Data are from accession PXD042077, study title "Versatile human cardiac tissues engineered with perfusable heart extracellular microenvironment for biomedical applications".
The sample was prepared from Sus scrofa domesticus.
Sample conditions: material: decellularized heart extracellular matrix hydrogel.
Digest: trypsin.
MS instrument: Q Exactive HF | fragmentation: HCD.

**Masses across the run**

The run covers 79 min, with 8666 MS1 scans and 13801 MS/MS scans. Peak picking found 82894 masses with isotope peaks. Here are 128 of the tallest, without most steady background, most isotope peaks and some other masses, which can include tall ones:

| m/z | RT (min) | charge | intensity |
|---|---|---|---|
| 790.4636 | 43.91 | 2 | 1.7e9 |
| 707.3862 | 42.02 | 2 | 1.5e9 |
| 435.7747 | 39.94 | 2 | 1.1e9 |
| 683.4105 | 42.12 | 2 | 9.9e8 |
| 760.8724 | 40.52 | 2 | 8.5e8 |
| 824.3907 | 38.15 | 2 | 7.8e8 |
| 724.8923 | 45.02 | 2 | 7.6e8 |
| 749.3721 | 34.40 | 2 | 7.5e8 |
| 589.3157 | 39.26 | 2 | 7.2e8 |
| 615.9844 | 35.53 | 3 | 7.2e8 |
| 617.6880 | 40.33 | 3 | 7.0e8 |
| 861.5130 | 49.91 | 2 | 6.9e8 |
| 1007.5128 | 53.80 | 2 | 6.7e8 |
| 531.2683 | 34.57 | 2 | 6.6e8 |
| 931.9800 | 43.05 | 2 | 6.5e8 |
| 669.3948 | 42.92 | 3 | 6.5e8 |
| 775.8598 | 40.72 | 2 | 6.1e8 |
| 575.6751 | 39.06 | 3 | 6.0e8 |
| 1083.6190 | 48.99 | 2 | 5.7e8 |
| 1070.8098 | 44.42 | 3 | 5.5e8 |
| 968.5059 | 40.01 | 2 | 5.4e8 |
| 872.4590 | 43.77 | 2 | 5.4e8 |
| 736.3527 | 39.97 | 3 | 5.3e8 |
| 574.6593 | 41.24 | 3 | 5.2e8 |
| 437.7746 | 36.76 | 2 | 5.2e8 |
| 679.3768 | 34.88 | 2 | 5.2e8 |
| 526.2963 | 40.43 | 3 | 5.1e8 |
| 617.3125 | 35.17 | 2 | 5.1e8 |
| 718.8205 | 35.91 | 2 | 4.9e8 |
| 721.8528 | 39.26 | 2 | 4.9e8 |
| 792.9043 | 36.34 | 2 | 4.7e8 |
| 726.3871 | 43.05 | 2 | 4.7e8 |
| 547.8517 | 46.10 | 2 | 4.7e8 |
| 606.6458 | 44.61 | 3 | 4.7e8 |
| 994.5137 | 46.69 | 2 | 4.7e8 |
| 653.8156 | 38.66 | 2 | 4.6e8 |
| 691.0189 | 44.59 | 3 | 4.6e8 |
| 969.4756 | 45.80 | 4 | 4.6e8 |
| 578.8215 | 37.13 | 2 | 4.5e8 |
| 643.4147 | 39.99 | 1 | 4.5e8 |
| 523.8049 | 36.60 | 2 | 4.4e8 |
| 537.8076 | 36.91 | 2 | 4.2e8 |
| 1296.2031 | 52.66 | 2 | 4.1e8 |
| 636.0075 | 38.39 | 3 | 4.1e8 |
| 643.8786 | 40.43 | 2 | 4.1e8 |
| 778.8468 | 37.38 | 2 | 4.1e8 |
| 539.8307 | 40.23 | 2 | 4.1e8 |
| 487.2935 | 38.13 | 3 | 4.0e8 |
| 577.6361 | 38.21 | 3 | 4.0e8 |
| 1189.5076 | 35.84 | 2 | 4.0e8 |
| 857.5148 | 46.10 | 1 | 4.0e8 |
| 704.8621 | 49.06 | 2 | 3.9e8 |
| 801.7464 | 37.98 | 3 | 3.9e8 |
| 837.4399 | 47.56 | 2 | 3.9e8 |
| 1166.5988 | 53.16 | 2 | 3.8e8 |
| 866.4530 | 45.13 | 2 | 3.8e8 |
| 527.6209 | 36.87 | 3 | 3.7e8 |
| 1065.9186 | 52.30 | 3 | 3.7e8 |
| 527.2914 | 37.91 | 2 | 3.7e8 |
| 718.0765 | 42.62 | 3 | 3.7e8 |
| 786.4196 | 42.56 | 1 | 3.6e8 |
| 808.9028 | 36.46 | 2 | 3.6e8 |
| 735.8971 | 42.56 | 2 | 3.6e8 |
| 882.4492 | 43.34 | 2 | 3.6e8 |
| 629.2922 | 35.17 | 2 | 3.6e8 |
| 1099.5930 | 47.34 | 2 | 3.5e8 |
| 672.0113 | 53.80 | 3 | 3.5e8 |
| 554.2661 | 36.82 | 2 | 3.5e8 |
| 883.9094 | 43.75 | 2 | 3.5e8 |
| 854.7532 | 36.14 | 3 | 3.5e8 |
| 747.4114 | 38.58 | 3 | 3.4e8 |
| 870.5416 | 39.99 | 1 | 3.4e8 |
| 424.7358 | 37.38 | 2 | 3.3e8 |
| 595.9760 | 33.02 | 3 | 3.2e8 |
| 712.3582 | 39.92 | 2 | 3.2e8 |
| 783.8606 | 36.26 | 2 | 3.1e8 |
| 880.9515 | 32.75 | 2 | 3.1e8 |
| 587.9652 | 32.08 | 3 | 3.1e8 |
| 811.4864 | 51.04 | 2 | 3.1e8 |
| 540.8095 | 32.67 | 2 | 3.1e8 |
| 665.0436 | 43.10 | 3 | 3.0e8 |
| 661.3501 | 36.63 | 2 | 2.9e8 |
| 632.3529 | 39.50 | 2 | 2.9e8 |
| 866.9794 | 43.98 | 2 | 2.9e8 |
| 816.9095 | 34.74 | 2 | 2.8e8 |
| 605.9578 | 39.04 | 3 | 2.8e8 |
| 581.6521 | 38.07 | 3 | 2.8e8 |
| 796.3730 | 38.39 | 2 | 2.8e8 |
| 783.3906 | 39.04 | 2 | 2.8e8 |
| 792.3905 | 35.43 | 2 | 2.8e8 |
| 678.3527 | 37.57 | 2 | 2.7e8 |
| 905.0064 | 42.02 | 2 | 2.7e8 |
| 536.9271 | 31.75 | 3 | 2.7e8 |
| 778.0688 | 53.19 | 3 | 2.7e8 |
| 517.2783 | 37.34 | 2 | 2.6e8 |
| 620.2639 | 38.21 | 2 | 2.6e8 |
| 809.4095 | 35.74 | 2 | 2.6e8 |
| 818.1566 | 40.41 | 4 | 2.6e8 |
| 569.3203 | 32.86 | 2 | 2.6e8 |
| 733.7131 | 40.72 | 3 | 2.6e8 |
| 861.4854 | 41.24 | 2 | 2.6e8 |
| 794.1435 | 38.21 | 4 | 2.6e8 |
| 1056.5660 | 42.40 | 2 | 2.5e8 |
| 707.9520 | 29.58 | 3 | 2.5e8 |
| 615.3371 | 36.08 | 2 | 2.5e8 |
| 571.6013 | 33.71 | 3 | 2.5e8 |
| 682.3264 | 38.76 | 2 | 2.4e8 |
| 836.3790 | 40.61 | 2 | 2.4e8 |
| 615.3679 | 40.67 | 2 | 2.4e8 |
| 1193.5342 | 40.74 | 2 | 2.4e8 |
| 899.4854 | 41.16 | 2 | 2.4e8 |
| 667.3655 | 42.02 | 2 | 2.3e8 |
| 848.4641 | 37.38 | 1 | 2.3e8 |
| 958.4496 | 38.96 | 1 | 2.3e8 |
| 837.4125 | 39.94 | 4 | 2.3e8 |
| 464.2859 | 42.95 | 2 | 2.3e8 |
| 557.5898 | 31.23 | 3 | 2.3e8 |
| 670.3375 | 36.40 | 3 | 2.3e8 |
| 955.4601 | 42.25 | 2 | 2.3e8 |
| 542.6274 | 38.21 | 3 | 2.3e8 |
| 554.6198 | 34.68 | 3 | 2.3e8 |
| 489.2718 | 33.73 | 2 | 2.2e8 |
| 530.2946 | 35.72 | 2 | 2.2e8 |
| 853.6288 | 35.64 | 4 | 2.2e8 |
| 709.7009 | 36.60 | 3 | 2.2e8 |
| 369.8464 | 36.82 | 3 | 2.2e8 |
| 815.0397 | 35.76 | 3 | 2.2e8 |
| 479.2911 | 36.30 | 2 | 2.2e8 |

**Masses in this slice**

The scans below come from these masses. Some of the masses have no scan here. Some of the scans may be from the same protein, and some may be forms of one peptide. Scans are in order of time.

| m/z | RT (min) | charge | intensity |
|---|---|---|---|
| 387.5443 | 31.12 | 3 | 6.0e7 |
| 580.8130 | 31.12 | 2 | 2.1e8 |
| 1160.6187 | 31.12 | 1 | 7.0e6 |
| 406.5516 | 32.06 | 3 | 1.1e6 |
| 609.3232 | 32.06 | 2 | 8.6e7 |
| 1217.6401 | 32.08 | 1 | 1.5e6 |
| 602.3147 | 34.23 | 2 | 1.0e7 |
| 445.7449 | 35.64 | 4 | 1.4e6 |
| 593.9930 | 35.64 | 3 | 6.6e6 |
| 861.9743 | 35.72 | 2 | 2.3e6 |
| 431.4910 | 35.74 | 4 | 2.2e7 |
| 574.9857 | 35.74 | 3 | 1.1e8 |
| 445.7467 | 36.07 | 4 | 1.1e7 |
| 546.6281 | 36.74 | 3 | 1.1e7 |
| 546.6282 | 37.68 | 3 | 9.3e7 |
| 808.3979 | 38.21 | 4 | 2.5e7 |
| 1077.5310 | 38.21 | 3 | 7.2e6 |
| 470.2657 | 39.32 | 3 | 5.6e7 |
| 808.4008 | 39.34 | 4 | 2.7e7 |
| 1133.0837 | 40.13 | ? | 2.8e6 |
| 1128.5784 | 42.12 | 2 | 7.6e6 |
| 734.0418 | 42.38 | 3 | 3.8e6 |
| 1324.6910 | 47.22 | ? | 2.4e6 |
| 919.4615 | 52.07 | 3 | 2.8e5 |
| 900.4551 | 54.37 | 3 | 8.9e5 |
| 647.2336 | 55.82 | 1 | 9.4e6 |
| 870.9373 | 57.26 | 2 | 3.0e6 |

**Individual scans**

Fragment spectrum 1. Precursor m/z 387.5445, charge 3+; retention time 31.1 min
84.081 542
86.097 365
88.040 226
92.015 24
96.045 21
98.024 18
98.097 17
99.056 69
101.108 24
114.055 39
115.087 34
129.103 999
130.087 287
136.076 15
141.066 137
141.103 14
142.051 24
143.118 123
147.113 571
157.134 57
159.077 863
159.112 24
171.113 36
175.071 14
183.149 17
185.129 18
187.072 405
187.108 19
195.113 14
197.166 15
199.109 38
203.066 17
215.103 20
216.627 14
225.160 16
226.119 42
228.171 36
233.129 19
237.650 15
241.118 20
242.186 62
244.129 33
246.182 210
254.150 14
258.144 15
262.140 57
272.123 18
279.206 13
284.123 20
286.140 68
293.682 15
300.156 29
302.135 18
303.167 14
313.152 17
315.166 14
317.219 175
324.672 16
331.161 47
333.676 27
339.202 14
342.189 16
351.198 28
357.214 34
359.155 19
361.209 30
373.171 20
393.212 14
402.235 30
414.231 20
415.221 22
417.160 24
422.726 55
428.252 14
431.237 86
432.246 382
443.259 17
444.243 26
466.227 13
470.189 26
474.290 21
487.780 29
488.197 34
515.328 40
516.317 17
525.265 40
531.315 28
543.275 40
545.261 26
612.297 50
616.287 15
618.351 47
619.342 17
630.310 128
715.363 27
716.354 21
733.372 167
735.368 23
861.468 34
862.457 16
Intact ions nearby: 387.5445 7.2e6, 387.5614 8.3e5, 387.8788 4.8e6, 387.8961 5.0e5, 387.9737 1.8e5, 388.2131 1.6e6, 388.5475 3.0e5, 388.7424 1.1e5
Interpretation: DALKDSVDAVK
Confidence: high
Identified fragments: y1-H2O 129.103; a2 159.077; y1 147.113; immonium K-NH3 84.081; b2 187.072; y4 432.246; immonium L/I 86.097; y1-NH3 130.087; a1 88.040; y2 246.182; y3 317.219; y7 733.372; b6 630.310; internal-AV-CO 143.118; y8 2+ 431.237; internal-VDA 286.140; internal-LK 242.186; internal-AL-CO 157.134; y8-NH3 2+ 422.726; b6-H2O 612.297; internal-KDS 331.161; y6 618.351; b5-H2O 525.265; b5 543.275; internal-AV 171.113; y2-H2O 228.171; y8 861.468; internal-LKD 357.214; internal-KD 244.129; b3 300.156; y9 2+ 487.780; y5 531.315; y7-H2O 715.363; internal-LKDS 444.243; y3 2+ 159.112; immonium K 101.108; internal-DSVD 417.160; y4-NH3 415.221; y4-H2O 414.231; internal-VD 215.103; internal-SVDA 373.171; internal-DSV-H2O 284.123; internal-SV 187.108; internal-AL 185.129; internal-DSV 302.135; internal-KDS-H2O 313.152; internal-DS 203.066; internal-DS-CO 175.071; y4 2+ 216.627; b4 428.252

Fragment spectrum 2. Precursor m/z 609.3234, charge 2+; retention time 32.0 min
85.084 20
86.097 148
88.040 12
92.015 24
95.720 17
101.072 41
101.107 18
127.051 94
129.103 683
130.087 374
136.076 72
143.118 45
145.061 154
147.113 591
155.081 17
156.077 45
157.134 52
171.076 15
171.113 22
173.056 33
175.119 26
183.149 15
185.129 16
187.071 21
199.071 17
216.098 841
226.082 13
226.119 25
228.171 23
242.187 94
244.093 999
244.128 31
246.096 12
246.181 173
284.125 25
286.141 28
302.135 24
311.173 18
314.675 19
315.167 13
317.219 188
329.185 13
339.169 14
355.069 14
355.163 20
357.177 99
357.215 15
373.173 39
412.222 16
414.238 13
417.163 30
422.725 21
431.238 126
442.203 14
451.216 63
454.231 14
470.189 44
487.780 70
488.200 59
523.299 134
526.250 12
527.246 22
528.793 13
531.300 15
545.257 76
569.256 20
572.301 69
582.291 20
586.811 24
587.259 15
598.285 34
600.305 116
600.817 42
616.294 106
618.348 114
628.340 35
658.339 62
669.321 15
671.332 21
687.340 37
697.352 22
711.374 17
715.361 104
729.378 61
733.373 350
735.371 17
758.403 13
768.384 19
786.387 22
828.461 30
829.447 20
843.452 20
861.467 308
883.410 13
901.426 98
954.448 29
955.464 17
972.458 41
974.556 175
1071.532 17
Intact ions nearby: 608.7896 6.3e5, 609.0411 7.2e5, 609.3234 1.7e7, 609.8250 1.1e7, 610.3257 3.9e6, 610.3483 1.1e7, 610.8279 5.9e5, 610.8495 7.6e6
Compared with scan 1, the neutral mass is about 57.02 Da heavier. Recurring here: scan 1's y1, y2, y3, y6, y7, y8, y8 2+ and y9 2+. Moved by the same mass: that scan's b2 to 244.093, b3 to 357.177, b5 to 600.305.
Interpretation: [Carbamidomethyl]-DALKDSVDAVK
Confidence: fairly high
Identified fragments: b2 244.093; a2 216.098; y1-H2O 129.103; y1 147.113; y1-NH3 130.087; y7 733.373; y8 861.467; y3 317.219; y9 974.556; y2 246.181; a1 145.061; immonium L/I 86.097; y10 2+ 523.299; y8 2+ 431.238; b5 600.305; y6 618.348; y7-H2O 715.361; b3 357.177; b8 901.426; internal-LK 242.187; y9 2+ 487.780; a5 572.301; b8 2+ 451.216; internal-AL-CO 157.134; internal-AV-CO 143.118; b9 972.458; internal-SVDA 373.173; b1 173.056; internal-KD 244.128; internal-DSVD 417.163; b9-H2O 954.448; internal-VDA 286.141; internal-DSV-H2O 284.125; internal-DSV 302.135; y2-H2O 228.171; internal-AV 171.113; internal-DA 187.071; y8-NH3 2+ 422.725; b5-H2O 582.291; y8-H2O 843.452; b7-H2O 768.384; immonium K 101.107; b10 1071.532; internal-AL 185.129; internal-LKD 357.215; b6-H2O 669.321; b3-H2O 339.169; b8-H2O 883.410; b2-H2O 226.082; y4-H2O 414.238; a3 329.185; immonium D 88.040

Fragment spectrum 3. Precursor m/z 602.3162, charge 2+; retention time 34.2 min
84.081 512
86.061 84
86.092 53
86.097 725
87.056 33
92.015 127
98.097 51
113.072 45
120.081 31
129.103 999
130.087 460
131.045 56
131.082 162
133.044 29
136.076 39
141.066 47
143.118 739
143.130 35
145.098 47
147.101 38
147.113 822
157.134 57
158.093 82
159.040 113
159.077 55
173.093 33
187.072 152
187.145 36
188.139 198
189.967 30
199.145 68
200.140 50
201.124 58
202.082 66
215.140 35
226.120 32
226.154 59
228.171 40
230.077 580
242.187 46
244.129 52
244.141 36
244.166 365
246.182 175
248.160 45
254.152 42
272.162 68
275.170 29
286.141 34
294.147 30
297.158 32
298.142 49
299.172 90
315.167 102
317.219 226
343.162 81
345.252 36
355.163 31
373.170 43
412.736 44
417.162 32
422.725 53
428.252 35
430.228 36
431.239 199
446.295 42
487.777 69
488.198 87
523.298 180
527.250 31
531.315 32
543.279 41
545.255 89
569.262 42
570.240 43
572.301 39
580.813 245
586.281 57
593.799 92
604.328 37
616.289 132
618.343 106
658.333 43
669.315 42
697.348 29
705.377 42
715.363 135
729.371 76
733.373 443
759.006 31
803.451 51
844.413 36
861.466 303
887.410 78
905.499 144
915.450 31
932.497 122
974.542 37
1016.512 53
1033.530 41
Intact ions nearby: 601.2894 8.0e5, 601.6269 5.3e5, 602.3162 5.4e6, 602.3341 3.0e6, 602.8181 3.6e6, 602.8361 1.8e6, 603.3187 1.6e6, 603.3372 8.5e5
Relative to scan 2, the neutral mass is about 14.01 Da lighter. The peaks in common include that scan's y3, y6, y7, y8, y8 2+, y9, y9 2+ and y10 2+. Shifted by that mass: that scan's b1 to 159.040, b2 to 230.077, b3 to 343.162, b5 to 586.281, b8 to 887.410.
Interpretation: [Carbamyl]-DALKDSVDAVK
Confidence: fairly high
Identified fragments: y1-H2O 129.103; y1 147.113; immonium L/I 86.097; b2 230.077; immonium K-NH3 84.081; y1-NH3 130.087; y7 733.373; y8 861.466; y3 317.219; y8 2+ 431.239; y10 2+ 523.298; y2 246.182; internal-DA 187.072; y7-H2O 715.363; b1 159.040; y6 618.343; a3 315.167; parent-NH3 2+ 593.799; b3 343.162; b8 887.410; y9 2+ 487.777; a2 202.082; b5 586.281; a1 131.045; internal-DA-CO 159.077; y8-NH3 2+ 422.725; internal-KD 244.129; internal-LK 242.187; internal-SVDA 373.170; b5-NH3 569.262; y2-H2O 228.171; y9 974.542; internal-KDSV 430.228; internal-ALKD 428.252; internal-VDA 286.141; internal-DSVD 417.162; y5 531.315

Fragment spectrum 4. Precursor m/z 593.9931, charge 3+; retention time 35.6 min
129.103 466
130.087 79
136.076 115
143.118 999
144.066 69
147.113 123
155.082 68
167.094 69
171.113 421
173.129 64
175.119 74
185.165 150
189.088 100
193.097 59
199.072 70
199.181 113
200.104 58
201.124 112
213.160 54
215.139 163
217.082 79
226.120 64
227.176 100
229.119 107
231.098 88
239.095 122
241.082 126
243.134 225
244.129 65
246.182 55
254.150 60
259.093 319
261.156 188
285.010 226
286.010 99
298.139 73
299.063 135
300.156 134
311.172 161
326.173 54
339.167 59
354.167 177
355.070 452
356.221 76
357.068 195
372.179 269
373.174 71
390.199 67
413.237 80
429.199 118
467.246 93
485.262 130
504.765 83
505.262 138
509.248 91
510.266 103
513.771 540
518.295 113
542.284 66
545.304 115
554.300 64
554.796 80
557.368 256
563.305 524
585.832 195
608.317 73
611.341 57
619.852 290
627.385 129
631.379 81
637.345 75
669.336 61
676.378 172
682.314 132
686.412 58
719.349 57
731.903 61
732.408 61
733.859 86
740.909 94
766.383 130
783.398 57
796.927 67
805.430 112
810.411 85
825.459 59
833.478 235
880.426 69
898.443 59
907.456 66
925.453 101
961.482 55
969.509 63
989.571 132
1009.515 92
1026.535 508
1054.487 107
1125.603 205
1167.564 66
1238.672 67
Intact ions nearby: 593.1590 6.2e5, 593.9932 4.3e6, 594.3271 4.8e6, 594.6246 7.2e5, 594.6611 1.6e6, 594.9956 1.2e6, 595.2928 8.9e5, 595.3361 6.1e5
Interpretation: GLEELLVGGSH[Carbamidomethyl]LKENK
Confidence: fairly high
Identified fragments: a2 143.118; y9 2+ 513.771; y10 2+ 563.305; y9 1026.535; y1-H2O 129.103; b2 171.113; internal-EE 259.093; y11 2+ 619.852; internal-LEE 372.179; internal-LE 243.134; y10 1125.603; y2 261.156; internal-LEE-H2O 354.167; internal-LE-CO 215.139; internal-LV-CO 185.165; y9-NH3 2+ 505.262; b3 300.156; y8 2+ 485.262; internal-EE-H2O 241.082; y1 147.113; b4 429.199; internal-LL-CO 199.181; y4 518.295; y14 2+ 805.430; internal-LL 227.176; y13 2+ 740.909; y9-NH3 1009.515; internal-EE-CO 231.098; y9-H2O 2+ 504.765; y5 631.379; y10-NH3 2+ 554.796; y6 2+ 413.237; y1-NH3 130.087; internal-ELL 356.221; y3-NH3 373.174; y3 390.199; y14-NH3 2+ 796.927; b5 542.284; y2-NH3 244.129; y10-H2O 2+ 554.300; y8 969.509; y13-H2O 2+ isotope 732.408; y13-H2O 2+ 731.903; y6 825.459; internal-LV 213.160

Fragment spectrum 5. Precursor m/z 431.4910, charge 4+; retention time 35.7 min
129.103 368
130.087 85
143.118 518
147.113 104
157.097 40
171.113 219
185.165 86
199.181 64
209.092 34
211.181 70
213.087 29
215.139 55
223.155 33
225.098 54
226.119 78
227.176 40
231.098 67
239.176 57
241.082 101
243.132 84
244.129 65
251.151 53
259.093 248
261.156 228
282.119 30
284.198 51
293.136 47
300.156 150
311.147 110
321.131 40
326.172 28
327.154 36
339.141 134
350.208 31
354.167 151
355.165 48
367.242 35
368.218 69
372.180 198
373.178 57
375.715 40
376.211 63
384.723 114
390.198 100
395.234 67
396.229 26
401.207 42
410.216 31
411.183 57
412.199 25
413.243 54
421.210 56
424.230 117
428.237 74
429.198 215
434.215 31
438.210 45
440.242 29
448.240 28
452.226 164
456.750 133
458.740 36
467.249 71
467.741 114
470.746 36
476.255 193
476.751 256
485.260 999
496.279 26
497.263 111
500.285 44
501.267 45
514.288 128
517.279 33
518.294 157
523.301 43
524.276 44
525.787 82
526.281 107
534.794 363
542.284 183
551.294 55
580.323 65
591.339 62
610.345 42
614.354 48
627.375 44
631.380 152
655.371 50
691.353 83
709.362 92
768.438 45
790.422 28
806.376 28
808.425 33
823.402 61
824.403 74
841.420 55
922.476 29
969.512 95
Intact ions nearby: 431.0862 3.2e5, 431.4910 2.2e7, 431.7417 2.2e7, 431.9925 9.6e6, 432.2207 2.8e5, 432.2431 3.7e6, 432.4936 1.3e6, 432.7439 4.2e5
Relative to scan 4, this peptide measures about 57.02 Da lighter. Shared peaks include scan 4's b3, b4, b5, y1, y2, y3, y4 and y5. Moved by the same mass, divided by the ion's charge: scan 4's y6 to 768.438, y6 2+ to 384.723, y8 2+ to 456.750, y9 to 969.512, y9 2+ to 485.260.
Interpretation: GLEELLVGGSHLKENK
Confidence: high
Identified fragments: y9 2+ 485.260; a2 143.118; y1-H2O 129.103; y10 2+ 534.794; y9-NH3 2+ 476.751; internal-EE 259.093; y2 261.156; b2 171.113; b4 429.198; internal-LEE 372.180; y9-H2O 2+ 476.255; b5 542.284; y4 518.294; y5 631.380; internal-LEE-H2O 354.167; b3 300.156; internal-GGSH 339.141; y8 2+ 456.750; a5 514.288; y6 2+ 384.723; b15 3+ 526.281; y1 147.113; internal-EE-H2O 241.082; y3 390.198; y9 969.512; y1-NH3 130.087; internal-LE 243.132; y10-H2O 2+ 525.787; y7 2+ 428.237; internal-EE-CO 231.098; y2-NH3 244.129; internal-LL-CO 199.181; y6-NH3 2+ 376.211; y11 2+ 591.339; internal-LE-CO 215.139; internal-SH 225.098; internal-HL 251.151; b6 655.371; y5-NH3 614.354; y6 768.438; y4-NH3 501.267; y4-H2O 500.285; a6 627.375; b5-H2O 524.276; a4 401.207; y6-H2O 2+ 375.715; internal-VG 157.097; internal-LL 227.176; internal-HL-CO 223.155; internal-GSH 282.119; y8-NH3 2+ 448.240

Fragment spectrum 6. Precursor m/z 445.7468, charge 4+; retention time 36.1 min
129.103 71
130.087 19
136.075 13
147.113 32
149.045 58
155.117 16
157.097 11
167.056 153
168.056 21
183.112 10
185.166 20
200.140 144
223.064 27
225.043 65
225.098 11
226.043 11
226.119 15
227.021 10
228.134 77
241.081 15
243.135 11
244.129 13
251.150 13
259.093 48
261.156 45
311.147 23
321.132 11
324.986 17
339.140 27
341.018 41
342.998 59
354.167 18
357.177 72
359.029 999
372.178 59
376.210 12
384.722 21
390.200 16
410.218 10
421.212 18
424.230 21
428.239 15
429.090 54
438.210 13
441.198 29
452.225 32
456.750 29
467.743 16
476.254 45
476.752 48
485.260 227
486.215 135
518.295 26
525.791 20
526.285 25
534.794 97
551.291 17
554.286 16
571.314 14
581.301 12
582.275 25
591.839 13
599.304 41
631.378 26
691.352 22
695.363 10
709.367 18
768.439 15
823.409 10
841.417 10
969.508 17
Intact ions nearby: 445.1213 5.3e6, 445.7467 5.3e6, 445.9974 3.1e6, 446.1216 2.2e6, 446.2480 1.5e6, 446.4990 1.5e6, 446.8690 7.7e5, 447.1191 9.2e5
Same neutral mass as scan 4, at another charge and at about the same time. A modification may sit on another residue here, which would move the fragments between the two sites. Recurring here: scan 4's y1, y2, y3, y4 and y5.
Interpretation: [Carbamidomethyl]-GLEELLVGGSHLKENK
Confidence: medium
Identified fragments: y9 2+ 485.260; a2 200.140; b4 486.215; y10 2+ 534.794; b2 228.134; b3 357.177; y1-H2O 129.103; internal-LEE 372.178; y9-NH3 2+ 476.752; y9-H2O 2+ 476.254; y2 261.156; b5 599.304; y1 147.113; y8 2+ 456.750; internal-GGSH 339.140; y4 518.295; y5 631.378; y10-NH3 2+ 526.285; y6 2+ 384.722; y10-H2O 2+ 525.791; y1-NH3 130.087; internal-LEE-H2O 354.167; y9 969.508; y3 390.200; y7 2+ 428.239; y6 768.439; a5 571.314; y2-NH3 244.129; b5-H2O 581.301; y6-NH3 2+ 376.210

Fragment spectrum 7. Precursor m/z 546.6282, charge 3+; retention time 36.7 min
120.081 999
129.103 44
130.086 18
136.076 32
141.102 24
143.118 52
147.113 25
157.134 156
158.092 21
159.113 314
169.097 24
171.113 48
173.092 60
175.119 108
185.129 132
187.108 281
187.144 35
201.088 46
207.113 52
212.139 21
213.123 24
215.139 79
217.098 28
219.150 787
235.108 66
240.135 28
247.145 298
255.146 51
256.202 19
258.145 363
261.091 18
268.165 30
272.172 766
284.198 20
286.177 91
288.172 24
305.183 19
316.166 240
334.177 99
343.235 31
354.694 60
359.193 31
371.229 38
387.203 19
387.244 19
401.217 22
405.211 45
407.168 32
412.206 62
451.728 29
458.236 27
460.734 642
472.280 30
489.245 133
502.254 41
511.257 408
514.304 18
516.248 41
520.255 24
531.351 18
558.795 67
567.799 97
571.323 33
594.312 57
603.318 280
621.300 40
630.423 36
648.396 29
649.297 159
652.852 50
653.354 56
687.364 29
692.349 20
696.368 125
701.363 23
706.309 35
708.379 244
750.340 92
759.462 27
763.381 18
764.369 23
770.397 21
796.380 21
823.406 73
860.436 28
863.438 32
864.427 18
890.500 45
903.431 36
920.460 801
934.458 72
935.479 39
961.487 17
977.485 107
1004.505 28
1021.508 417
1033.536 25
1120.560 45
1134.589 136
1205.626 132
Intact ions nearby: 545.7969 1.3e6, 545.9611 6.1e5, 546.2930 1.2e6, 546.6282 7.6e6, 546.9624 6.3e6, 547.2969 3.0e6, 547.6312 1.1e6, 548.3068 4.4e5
Interpretation: VFSVAITPDH[Carbamidomethyl]LEPR
Confidence: low
Not ruled out: VFSVAITPDHLE[Carbamidomethyl]PR [very low]
Too few site-determining ions to place the modification firmly.
Identified fragments (top candidate): immonium F 120.081; y7 920.460; a2 219.150; y2 272.172; y7 2+ 460.734; y8 1021.508; y8 2+ 511.257; internal-SVA 258.145; internal-SV-CO 159.113; b2 247.145; internal-SV 187.108; y10 2+ 603.318; y5 708.379; b3-H2O 316.166; internal-PDH[Carbamidomethyl]LE 649.297; internal-AI-CO 157.134; y9 1134.589; y10 1205.626; internal-AI 185.129; y12 2+ 696.368; y1 175.119; b3 334.177; y9 2+ 567.799; internal-AIT 286.177; internal-IT 215.139; y6 823.406; y9-H2O 2+ 558.795; internal-FS 235.108; y6 2+ 412.206; y5 2+ 354.694; y10-H2O 2+ 594.312; y11 2+ isotope 653.354; internal-FS-CO 207.113; internal-VA-CO 143.118; y2-NH3 255.146; y11 2+ 652.852; internal-VA 171.113; internal-FSVA 405.211; y8-H2O 2+ 502.254; internal-SVAI 371.229; y7-NH3 903.431; internal-IT-CO 187.144; internal-PDH[Carbamidomethyl] 407.168; internal-AIT-H2O 268.165; y12-H2O 2+ 687.364; y7-H2O 2+ 451.728; internal-SVA-H2O 240.135; internal-FS-H2O 217.098; internal-PDH[Carbamidomethyl]L 520.255; internal-SV-H2O 169.097; y3 401.217; y1-NH3 158.092; internal-VAI 284.198; y4 514.304

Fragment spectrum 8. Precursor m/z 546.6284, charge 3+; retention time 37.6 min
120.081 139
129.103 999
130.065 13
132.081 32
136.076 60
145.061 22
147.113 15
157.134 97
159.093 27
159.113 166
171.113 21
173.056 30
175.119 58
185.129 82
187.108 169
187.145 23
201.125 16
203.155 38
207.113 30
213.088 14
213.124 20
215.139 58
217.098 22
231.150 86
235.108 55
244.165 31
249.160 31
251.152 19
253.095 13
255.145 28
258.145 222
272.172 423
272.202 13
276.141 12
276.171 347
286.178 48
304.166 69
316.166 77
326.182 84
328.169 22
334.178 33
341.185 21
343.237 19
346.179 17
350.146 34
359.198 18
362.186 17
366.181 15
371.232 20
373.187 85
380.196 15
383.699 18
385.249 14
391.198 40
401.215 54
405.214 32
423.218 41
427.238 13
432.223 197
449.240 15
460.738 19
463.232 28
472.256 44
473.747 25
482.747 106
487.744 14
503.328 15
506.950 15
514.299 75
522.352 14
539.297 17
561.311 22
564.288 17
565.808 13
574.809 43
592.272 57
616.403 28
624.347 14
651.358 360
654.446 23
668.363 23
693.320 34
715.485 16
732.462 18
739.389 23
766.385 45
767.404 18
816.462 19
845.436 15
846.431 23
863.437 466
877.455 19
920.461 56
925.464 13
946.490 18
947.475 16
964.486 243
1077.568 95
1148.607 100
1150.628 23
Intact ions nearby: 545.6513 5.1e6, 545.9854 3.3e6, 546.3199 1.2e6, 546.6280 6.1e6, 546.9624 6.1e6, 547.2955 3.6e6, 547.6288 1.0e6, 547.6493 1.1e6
Interpretation: [Carbamidomethyl]-VFSVAITPDHLEPR
Confidence: medium
Identified fragments: a1 129.103; y7 863.437; y2 272.172; y5 651.358; a2 276.171; y8 964.486; internal-SVA 258.145; y7 2+ 432.223; internal-SV 187.108; internal-SV-CO 159.113; immonium F 120.081; y8 2+ 482.747; y10 1148.607; internal-AI-CO 157.134; y9 1077.568; b3-H2O 373.187; y5 2+ 326.182; internal-AI 185.129; internal-FSV-H2O 316.166; y4 514.299; b2 304.166; y1 175.119; internal-IT 215.139; internal-PDHLE 592.272; internal-FS 235.108; y3 401.215; internal-AIT 286.178; y6 766.385; b4-H2O 472.256; y10 2+ 574.809; y7-H2O 2+ 423.218; b3 391.198; internal-PDH 350.146; internal-FSV 334.178; internal-FSVA 405.214; internal-FS-CO 207.113; internal-PDHL 463.232; y2-NH3 255.145; internal-IT-CO 187.145; internal-FS-H2O 217.098; internal-VA 171.113; internal-SVAI 371.232; internal-HL 251.152; y6 2+ 383.699; internal-HLE-H2O 362.186; internal-HLE 380.196; internal-PD 213.088; y11 2+ 624.347; internal-DH 253.095

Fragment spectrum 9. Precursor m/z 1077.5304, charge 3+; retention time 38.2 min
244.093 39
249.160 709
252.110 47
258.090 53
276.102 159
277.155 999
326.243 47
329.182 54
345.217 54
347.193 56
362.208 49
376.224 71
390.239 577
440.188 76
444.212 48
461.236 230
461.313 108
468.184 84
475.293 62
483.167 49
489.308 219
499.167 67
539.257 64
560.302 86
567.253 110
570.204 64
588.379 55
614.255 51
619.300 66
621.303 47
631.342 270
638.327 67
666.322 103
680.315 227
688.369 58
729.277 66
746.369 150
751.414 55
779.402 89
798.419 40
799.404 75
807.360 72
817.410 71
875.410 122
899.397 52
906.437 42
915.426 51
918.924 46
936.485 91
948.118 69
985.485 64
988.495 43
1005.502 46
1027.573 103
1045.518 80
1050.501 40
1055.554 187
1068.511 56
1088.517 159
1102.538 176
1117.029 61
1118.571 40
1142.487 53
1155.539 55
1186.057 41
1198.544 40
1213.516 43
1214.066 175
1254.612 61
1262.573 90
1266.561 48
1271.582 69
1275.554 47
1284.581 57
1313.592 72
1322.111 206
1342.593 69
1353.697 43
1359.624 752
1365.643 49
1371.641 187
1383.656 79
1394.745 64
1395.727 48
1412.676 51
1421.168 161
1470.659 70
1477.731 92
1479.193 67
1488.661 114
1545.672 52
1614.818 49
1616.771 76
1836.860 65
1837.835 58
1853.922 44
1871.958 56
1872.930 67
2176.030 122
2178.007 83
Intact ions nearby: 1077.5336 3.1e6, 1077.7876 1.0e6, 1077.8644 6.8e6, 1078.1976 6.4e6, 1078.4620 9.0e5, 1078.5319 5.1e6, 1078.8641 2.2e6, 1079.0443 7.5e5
Interpretation: YLIVVTDGH[Carbamidomethyl]PLEGYKEPC[Carbamidomethyl]GGLEDAVNEAK
Confidence: medium
Identified fragments: b2 277.155; y13 1359.624; a2 249.160; b3 390.239; y6 631.342; y4 461.236; y13 2+ 680.315; b4 489.308; y24 2+ 1322.111; y25 2+ 1371.641; b9 1055.554; y11 1102.538; y22 2+ 1214.066; y26 2+ 1421.168; y20 2+ 1088.517; y7 746.369; y20 2176.030; y8 875.410; y14 1488.661; a4 461.313; b16 2+ 936.485; y12 1262.573; y5 560.302; internal-TDGH[Carbamidomethyl] 468.184; y10 1045.518; y15 1616.771; y24-NH3 2+ 1313.592; y14-H2O 1470.659; y23 2+ 1271.582; y13-NH3 1342.593; y17 1836.860; y27 3+ 985.485; b12 1394.745; internal-PLEGYK 688.369; y3 347.193; b16 1871.958; b5 588.379; y3-H2O 329.182; internal-PC[Carbamidomethyl] 258.090; b14 1614.818; y4-NH3 444.212; internal-LIV 326.243; internal-GH[Carbamidomethyl] 252.110; y17 2+ 918.924; y9 988.495; internal-NE 244.093

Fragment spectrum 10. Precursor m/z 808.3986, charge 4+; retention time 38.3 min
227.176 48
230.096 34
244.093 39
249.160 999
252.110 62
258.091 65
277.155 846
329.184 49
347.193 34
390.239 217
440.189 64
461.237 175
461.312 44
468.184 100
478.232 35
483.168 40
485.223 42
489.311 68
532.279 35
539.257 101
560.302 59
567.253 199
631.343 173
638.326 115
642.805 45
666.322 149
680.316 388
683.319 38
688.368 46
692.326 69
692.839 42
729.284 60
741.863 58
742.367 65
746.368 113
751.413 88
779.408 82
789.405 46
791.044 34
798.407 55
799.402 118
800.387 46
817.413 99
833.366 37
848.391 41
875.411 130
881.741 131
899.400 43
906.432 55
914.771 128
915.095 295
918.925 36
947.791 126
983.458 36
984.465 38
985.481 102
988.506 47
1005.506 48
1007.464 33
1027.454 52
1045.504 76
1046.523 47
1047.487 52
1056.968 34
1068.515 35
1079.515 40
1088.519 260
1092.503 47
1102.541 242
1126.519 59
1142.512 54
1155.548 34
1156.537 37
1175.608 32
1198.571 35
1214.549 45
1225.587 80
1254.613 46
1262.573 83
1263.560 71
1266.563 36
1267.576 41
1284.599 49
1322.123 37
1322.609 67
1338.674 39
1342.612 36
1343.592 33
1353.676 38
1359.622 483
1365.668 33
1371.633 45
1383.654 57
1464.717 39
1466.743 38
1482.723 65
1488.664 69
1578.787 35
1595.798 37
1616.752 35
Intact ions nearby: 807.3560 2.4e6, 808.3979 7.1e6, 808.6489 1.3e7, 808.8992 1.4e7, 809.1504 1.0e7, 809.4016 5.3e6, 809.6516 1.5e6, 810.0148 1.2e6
Interpretation: YLIVVTDGH[Carbamidomethyl]PLEGYKEPC[Carbamidomethyl]GGLEDAVNEAK
Confidence: medium
Identified fragments: a2 249.160; b2 277.155; y13 1359.622; y13 2+ 680.316; y20 2+ 1088.519; y11 1102.541; b3 390.239; y4 461.237; y6 631.343; y24 3+ 881.741; y8 875.411; y25 3+ 914.771; y26 3+ 947.791; y7 746.368; y27 3+ 985.481; internal-TDGH[Carbamidomethyl] 468.184; y12 1262.573; y10 1045.504; y14 1488.664; b4 489.311; internal-PC[Carbamidomethyl] 258.091; internal-GH[Carbamidomethyl] 252.110; y5 560.302; y3-H2O 329.184; internal-LI 227.176; y9 988.506; internal-PLEGYK 688.368; y25 2+ 1371.633; a4 461.312; y20-H2O 2+ 1079.515; internal-NE 244.093; y24 2+ 1322.123; y18 2+ 983.458; y17 2+ 918.925; y13-NH3 1342.612; y15 1616.752; internal-EGYK 478.232; y3 347.193; internal-PC[Carbamidomethyl]-CO 230.096

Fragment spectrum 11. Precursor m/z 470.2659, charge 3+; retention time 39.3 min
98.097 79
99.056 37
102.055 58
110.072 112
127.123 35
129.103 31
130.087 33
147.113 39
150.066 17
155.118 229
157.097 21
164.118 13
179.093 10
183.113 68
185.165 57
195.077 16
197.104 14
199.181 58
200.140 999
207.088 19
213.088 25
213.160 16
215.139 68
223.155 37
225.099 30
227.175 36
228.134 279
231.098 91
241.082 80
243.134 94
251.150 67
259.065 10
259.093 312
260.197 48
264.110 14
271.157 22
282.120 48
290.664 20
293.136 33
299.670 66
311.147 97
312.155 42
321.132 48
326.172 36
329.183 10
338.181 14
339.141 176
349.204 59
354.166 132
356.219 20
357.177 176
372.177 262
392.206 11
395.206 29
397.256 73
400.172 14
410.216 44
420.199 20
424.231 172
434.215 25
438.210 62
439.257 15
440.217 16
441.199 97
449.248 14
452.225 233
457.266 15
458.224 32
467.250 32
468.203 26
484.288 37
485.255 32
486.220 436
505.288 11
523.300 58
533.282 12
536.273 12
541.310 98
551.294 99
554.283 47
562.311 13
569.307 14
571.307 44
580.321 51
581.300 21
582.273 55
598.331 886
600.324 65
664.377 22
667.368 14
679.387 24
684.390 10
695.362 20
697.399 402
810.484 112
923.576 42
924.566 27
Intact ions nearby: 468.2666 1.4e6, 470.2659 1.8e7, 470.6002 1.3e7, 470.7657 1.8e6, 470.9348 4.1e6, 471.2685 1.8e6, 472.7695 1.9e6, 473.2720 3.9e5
Compared with scan 5, the neutral mass is about 314.16 Da lighter. Recurring here: that scan's y1. Moved by the same mass, divided by the ion's charge: scan 5's y7 2+ to 271.157 (y5 2+ here), y8 2+ to 299.670 (y6 2+ here).
Interpretation: [Carbamidomethyl]-GLEELLVGGSHLK
Confidence: medium
Identified fragments: a2 200.140; y6 598.331; b4 486.220; y7 697.399; internal-EE 259.093; b2 228.134; internal-LEE 372.177; internal-GGSH 339.141; b3 357.177; internal-LEE-H2O 354.166; y8 810.484; immonium H 110.072; y5 541.310; internal-LE 243.134; internal-EE-CO 231.098; internal-EE-H2O 241.082; y3 397.256; internal-LE-CO 215.139; internal-HL 251.150; y6 2+ 299.670; y7 2+ 349.204; internal-LL-CO 199.181; y5-H2O 523.300; immonium E 102.055; internal-LV-CO 185.165; y6-H2O 580.321; internal-GSH 282.120; y2 260.197; y9 923.576; y1 147.113; internal-HL-CO 223.155; y4 484.288; internal-LL 227.175; y1-NH3 130.087; a4 458.224; y1-H2O 129.103; internal-SH 225.099; internal-GSHL 395.206; y7-H2O 679.387; y5 2+ 271.157; internal-VG 157.097; y6-H2O 2+ 290.664; internal-ELL 356.219; internal-SH-H2O 207.088; internal-LV 213.160; internal-GSH-H2O 264.110; internal-SH-CO 197.104; internal-SHL 338.181; a3 329.183

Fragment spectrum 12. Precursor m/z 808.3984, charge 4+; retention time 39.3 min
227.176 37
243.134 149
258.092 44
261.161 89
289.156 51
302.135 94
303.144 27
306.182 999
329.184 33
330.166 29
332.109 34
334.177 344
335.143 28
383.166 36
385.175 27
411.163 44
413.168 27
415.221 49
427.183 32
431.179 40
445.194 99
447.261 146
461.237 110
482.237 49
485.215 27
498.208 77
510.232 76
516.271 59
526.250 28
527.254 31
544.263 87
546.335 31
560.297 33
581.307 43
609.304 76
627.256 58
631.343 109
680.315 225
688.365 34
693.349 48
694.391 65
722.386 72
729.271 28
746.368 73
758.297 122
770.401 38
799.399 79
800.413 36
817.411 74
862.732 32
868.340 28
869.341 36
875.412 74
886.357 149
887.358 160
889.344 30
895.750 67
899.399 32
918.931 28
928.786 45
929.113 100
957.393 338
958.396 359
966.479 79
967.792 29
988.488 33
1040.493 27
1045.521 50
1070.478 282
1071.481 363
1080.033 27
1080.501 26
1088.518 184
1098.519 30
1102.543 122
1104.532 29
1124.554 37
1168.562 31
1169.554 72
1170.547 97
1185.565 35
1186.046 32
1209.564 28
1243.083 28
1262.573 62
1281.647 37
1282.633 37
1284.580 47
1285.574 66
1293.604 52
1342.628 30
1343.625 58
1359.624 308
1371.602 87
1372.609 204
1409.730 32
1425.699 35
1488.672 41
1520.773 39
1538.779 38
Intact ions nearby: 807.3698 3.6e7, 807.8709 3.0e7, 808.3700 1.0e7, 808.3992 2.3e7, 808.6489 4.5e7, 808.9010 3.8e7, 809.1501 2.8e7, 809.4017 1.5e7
Interpretation: [Carbamidomethyl]-YLIVVTDGHPLEGYKEPC[Carbamidomethyl]GGLEDAVNEAK
Confidence: medium
Identified fragments: a2 306.182; b2 334.177; y13 1359.624; y13 2+ 680.315; y20 2+ 1088.518; internal-LE 243.134; b3 447.261; y11 1102.543; y4 461.237; y6 631.343; y26 3+ isotope 929.113; y27 3+ 966.479; y8 875.412; y7 746.368; y25 3+ 895.750; y12 1262.573; y24 2+ 1293.604; y10 1045.521; internal-VVTD 415.221; y24-H2O 2+ 1284.580; y26 3+ 928.786; internal-TDGH 411.163; internal-PC[Carbamidomethyl] 258.092; y14 1488.672; internal-LI 227.176; y22 2+ 1185.565; internal-PLEGYK 688.365; y9 988.488; y3-H2O 329.184; y5 560.297; y24 3+ 862.732; b4 546.335; y3-NH3 330.166; y17 2+ 918.931

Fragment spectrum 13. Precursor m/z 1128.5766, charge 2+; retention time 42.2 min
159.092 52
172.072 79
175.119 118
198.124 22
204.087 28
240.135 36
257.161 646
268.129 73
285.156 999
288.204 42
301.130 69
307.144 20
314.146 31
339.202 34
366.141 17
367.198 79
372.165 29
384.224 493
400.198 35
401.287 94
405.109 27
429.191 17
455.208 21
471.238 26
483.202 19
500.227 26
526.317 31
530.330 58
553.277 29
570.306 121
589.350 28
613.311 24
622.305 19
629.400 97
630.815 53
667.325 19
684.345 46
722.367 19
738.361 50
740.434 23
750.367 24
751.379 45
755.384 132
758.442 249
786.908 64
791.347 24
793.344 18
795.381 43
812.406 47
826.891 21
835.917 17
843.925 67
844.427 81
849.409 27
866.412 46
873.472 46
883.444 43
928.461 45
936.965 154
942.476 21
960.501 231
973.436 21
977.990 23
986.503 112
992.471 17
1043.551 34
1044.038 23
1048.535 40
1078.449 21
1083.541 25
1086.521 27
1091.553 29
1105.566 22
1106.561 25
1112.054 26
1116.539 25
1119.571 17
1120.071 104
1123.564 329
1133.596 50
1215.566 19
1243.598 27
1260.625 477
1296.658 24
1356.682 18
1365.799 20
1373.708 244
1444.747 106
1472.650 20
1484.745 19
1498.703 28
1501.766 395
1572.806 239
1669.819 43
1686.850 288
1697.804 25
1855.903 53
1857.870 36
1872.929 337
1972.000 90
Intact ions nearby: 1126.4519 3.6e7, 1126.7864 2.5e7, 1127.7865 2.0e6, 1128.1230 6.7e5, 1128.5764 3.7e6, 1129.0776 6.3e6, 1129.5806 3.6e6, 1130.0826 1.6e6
Interpretation: [Carbamidomethyl]-NLVWNAGALHYSDEVEIIR
Confidence: medium
Identified fragments: b2 285.156; a2 257.161; b3 384.224; y10 1260.625; y13 1501.766; y16 1872.929; y9 1123.564; y15 1686.850; y6 758.442; y11 1373.708; y14 1572.806; y8 960.501; y16 2+ 936.965; b6 755.384; b4 570.306; y1 175.119; y17 2+ 986.503; y12 1444.747; parent-NH3 2+ 1120.071; y5 629.400; y3 401.287; y17 1972.000; y15 2+ isotope 844.427; b3-NH3 367.198; b1 172.072; b2-NH3 268.129; internal-WN 301.130; y15 2+ 843.925; y14 2+ 786.908; y4 530.330; y16-NH3 1855.903; y10 2+ 630.815; immonium W 159.092; b6-NH3 738.361; b10 1133.596; b7 812.406; b8-NH3 866.412; y7 873.472; b5 684.345; y16-NH3 2+ 928.461; b8 883.444; y15-NH3 1669.819; b7-NH3 795.381; y2 288.204; internal-VWN 400.198; internal-NAGA 314.146; internal-WNA 372.165; b4-NH3 553.277; b13 1498.703; y10-NH3 1243.598; internal-VWNA 471.238; b11 1296.658; y17-NH3 2+ 977.990; y6-H2O 740.434; b5-NH3 667.325; y10-NH3 2+ 622.305; y13-NH3 1484.745; y11-NH3 1356.682; internal-WNAG 429.191; parent-H2O 2+ 1119.571

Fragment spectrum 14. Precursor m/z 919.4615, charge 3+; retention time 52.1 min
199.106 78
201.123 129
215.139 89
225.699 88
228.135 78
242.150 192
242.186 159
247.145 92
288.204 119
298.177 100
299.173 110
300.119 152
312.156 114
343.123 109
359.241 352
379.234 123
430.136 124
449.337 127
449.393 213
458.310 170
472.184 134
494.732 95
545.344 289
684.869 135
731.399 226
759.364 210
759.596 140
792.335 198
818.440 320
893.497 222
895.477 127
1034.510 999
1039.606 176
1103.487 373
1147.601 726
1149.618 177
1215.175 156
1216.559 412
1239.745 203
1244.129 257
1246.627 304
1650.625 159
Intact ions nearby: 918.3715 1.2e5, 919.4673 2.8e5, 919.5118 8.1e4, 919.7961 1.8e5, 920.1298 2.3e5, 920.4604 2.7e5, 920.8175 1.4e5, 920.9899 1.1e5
Interpretation: AVAFQDC[Carbamidomethyl]PVDLFFVLDTSE[Carbamidomethyl]SVALR
Confidence: fairly high
Identified fragments: y9 1034.510; y10 1147.601; b11 1216.559; b10 1103.487; y3 359.241; y7 818.440; y5 545.344; y6 731.399; b7 792.335; b3 242.150; y4 458.310; internal-DC[Carbamidomethyl]PV 472.184; y2 288.204; internal-PVD 312.156; internal-FV 247.145

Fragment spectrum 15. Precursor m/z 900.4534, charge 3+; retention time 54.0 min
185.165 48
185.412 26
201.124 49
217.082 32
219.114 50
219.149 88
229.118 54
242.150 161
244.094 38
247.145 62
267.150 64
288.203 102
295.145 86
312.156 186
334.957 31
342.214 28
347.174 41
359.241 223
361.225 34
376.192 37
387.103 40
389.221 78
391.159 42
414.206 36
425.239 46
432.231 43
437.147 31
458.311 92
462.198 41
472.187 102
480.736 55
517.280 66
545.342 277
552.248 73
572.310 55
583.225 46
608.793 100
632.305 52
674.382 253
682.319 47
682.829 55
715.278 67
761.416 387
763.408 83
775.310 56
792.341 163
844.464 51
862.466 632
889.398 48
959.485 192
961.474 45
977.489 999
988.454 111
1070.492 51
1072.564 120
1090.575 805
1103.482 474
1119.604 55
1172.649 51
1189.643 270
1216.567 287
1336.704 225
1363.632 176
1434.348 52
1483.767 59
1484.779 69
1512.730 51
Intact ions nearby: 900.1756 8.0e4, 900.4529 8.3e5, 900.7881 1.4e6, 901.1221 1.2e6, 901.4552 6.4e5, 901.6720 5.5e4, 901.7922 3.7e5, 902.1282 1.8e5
Against scan 14, the neutral mass is about 57.02 Da lighter. Recurring here: that scan's b3, b7, b10, b11, y2, y3, y4 and y5. Shifted by that mass: scan 14's y6 to 674.382, y7 to 761.416, y9 to 977.489, y10 to 1090.575.
Interpretation: AVAFQDC[Carbamidomethyl]PVDLFFVLDTSESVALR
Confidence: high
Identified fragments: y9 977.489; y10 1090.575; y8 862.466; b10 1103.482; y7 761.416; b11 1216.567; y5 545.342; y11 1189.643; y6 674.382; y12 1336.704; y3 359.241; y9-H2O 959.485; internal-PVD 312.156; b12 1363.632; b7 792.341; b3 242.150; y10-H2O 1072.564; b9 988.454; y2 288.203; internal-DC[Carbamidomethyl]PV 472.187; y4 458.311; internal-FV-CO 219.149; internal-FF 295.145; b4 389.221; y13 isotope 1484.779; b5 517.280; internal-FF-CO 267.150; internal-FV 247.145; y13 1483.767; b7-NH3 775.310; y9-NH3 2+ 480.736; internal-PVDLF 572.310; internal-DL 229.118; b6 632.305; internal-AF 219.114; internal-DL-CO 201.124; b8 889.398; internal-PVDL 425.239; internal-FQD 391.159; internal-AFQ 347.174; internal-AFQD 462.198; internal-QD 244.094; a4 361.225; internal-DT 217.082; y3-NH3 342.214

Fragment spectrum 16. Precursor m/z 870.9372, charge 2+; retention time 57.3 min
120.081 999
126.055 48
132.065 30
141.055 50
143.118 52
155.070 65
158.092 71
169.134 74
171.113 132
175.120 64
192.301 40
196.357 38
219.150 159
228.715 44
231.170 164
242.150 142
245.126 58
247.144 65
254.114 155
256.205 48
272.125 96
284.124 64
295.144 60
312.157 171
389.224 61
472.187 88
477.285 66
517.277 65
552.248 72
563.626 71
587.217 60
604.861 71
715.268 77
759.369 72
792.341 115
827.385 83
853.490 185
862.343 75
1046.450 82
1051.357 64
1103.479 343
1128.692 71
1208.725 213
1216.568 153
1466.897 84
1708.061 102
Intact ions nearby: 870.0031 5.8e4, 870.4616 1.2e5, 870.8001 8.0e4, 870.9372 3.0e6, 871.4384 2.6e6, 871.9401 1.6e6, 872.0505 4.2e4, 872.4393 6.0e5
Relative to scan 15, this peptide measures about 958.48 Da lighter. Recurring here: scan 15's b3, b5, b7, b10 and b11. Moved by the same mass: scan 15's y11 to 231.170 (y2 here).
Interpretation: AVAFQDC[Carbamidomethyl]PVDLFFVL
Confidence: high
Identified fragments: immonium F 120.081; b10 1103.479; internal-PVD 312.157; y2 231.170; internal-FV-CO 219.150; b11 1216.568; b3 242.150; b2 171.113; b7 792.341; internal-DC[Carbamidomethyl]PV 472.187; b5 517.277; internal-FV 247.144; internal-FF 295.144; a2 143.118

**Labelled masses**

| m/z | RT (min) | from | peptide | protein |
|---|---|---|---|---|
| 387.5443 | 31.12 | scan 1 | DALKDSVDAVK | Collagen alpha-1(VI) chain (A0A480QX91) |
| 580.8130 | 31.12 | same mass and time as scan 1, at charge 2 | DALKDSVDAVK | Collagen alpha-1(VI) chain (A0A480QX91) |
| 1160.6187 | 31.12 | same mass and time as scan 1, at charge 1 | DALKDSVDAVK | Collagen alpha-1(VI) chain (A0A480QX91) |
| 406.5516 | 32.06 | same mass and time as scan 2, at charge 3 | [Carbamidomethyl]-DALKDSVDAVK | Collagen alpha-1(VI) chain (A0A480QX91) |
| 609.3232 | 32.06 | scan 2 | [Carbamidomethyl]-DALKDSVDAVK | Collagen alpha-1(VI) chain (A0A480QX91) |
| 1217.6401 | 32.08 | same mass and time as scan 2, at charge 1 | [Carbamidomethyl]-DALKDSVDAVK | Collagen alpha-1(VI) chain (A0A480QX91) |
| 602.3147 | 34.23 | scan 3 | [Carbamyl]-DALKDSVDAVK | Collagen alpha-1(VI) chain (A0A480QX91) |
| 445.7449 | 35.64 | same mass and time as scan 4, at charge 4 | GLEELLVGGSH[Carbamidomethyl]LKENK | Collagen alpha-1(VI) chain (A0A480QX91) |
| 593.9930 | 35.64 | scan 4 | GLEELLVGGSH[Carbamidomethyl]LKENK | Collagen alpha-1(VI) chain (A0A480QX91) |
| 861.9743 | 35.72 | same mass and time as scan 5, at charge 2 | GLEELLVGGSHLKENK | Collagen alpha-1(VI) chain (A0A480QX91) |
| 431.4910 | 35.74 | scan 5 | GLEELLVGGSHLKENK | Collagen alpha-1(VI) chain (A0A480QX91) |
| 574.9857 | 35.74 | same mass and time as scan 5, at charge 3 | GLEELLVGGSHLKENK | Collagen alpha-1(VI) chain (A0A480QX91) |
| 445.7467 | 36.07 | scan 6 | [Carbamidomethyl]-GLEELLVGGSHLKENK (uncertain) | Collagen alpha-1(VI) chain (A0A480QX91), if the peptide is right |
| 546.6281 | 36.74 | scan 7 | VFSVAITPDH[Carbamidomethyl]LEPR (uncertain) | Collagen alpha-1(VI) chain (A0A480QX91), if the peptide is right |
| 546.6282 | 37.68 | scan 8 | [Carbamidomethyl]-VFSVAITPDHLEPR (uncertain) | Collagen alpha-1(VI) chain (A0A480QX91), if the peptide is right |
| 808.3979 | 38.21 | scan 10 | YLIVVTDGH[Carbamidomethyl]PLEGYKEPC[Carbamidomethyl]GGLEDAVNEAK (uncertain) | Collagen alpha-1(VI) chain (A0A480QX91), if the peptide is right |
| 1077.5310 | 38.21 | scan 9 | YLIVVTDGH[Carbamidomethyl]PLEGYKEPC[Carbamidomethyl]GGLEDAVNEAK (uncertain) | Collagen alpha-1(VI) chain (A0A480QX91), if the peptide is right |
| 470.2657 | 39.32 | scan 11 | [Carbamidomethyl]-GLEELLVGGSHLK (uncertain) | Collagen alpha-1(VI) chain (A0A480QX91), if the peptide is right |
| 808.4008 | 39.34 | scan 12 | [Carbamidomethyl]-YLIVVTDGHPLEGYKEPC[Carbamidomethyl]GGLEDAVNEAK (uncertain) | Collagen alpha-1(VI) chain (A0A480QX91), if the peptide is right |
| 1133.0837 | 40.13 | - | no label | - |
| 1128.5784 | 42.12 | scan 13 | [Carbamidomethyl]-NLVWNAGALHYSDEVEIIR (uncertain) | Collagen alpha-1(VI) chain (A0A480QX91), if the peptide is right |
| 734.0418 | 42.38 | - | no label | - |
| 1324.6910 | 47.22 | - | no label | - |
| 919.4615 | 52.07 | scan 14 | AVAFQDC[Carbamidomethyl]PVDLFFVLDTSE[Carbamidomethyl]SVALR | Collagen alpha-1(VI) chain (A0A480QX91) |
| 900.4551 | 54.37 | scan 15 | AVAFQDC[Carbamidomethyl]PVDLFFVLDTSESVALR | Collagen alpha-1(VI) chain (A0A480QX91) |
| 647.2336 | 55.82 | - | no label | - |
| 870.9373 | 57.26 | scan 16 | AVAFQDC[Carbamidomethyl]PVDLFFVL | Collagen alpha-1(VI) chain (A0A480QX91) |

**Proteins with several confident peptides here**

- Scans 1, 2, 3, 4, 5, 14, 15 and 16: 4 peptides of Collagen alpha-1(VI) chain (A0A480QX91). These scans cover residues 28-51, 111-121 and 136-151 of its 1149 residues. Scans 6, 7, 8, 9, 10, 11, 12 and 13 may belong here too.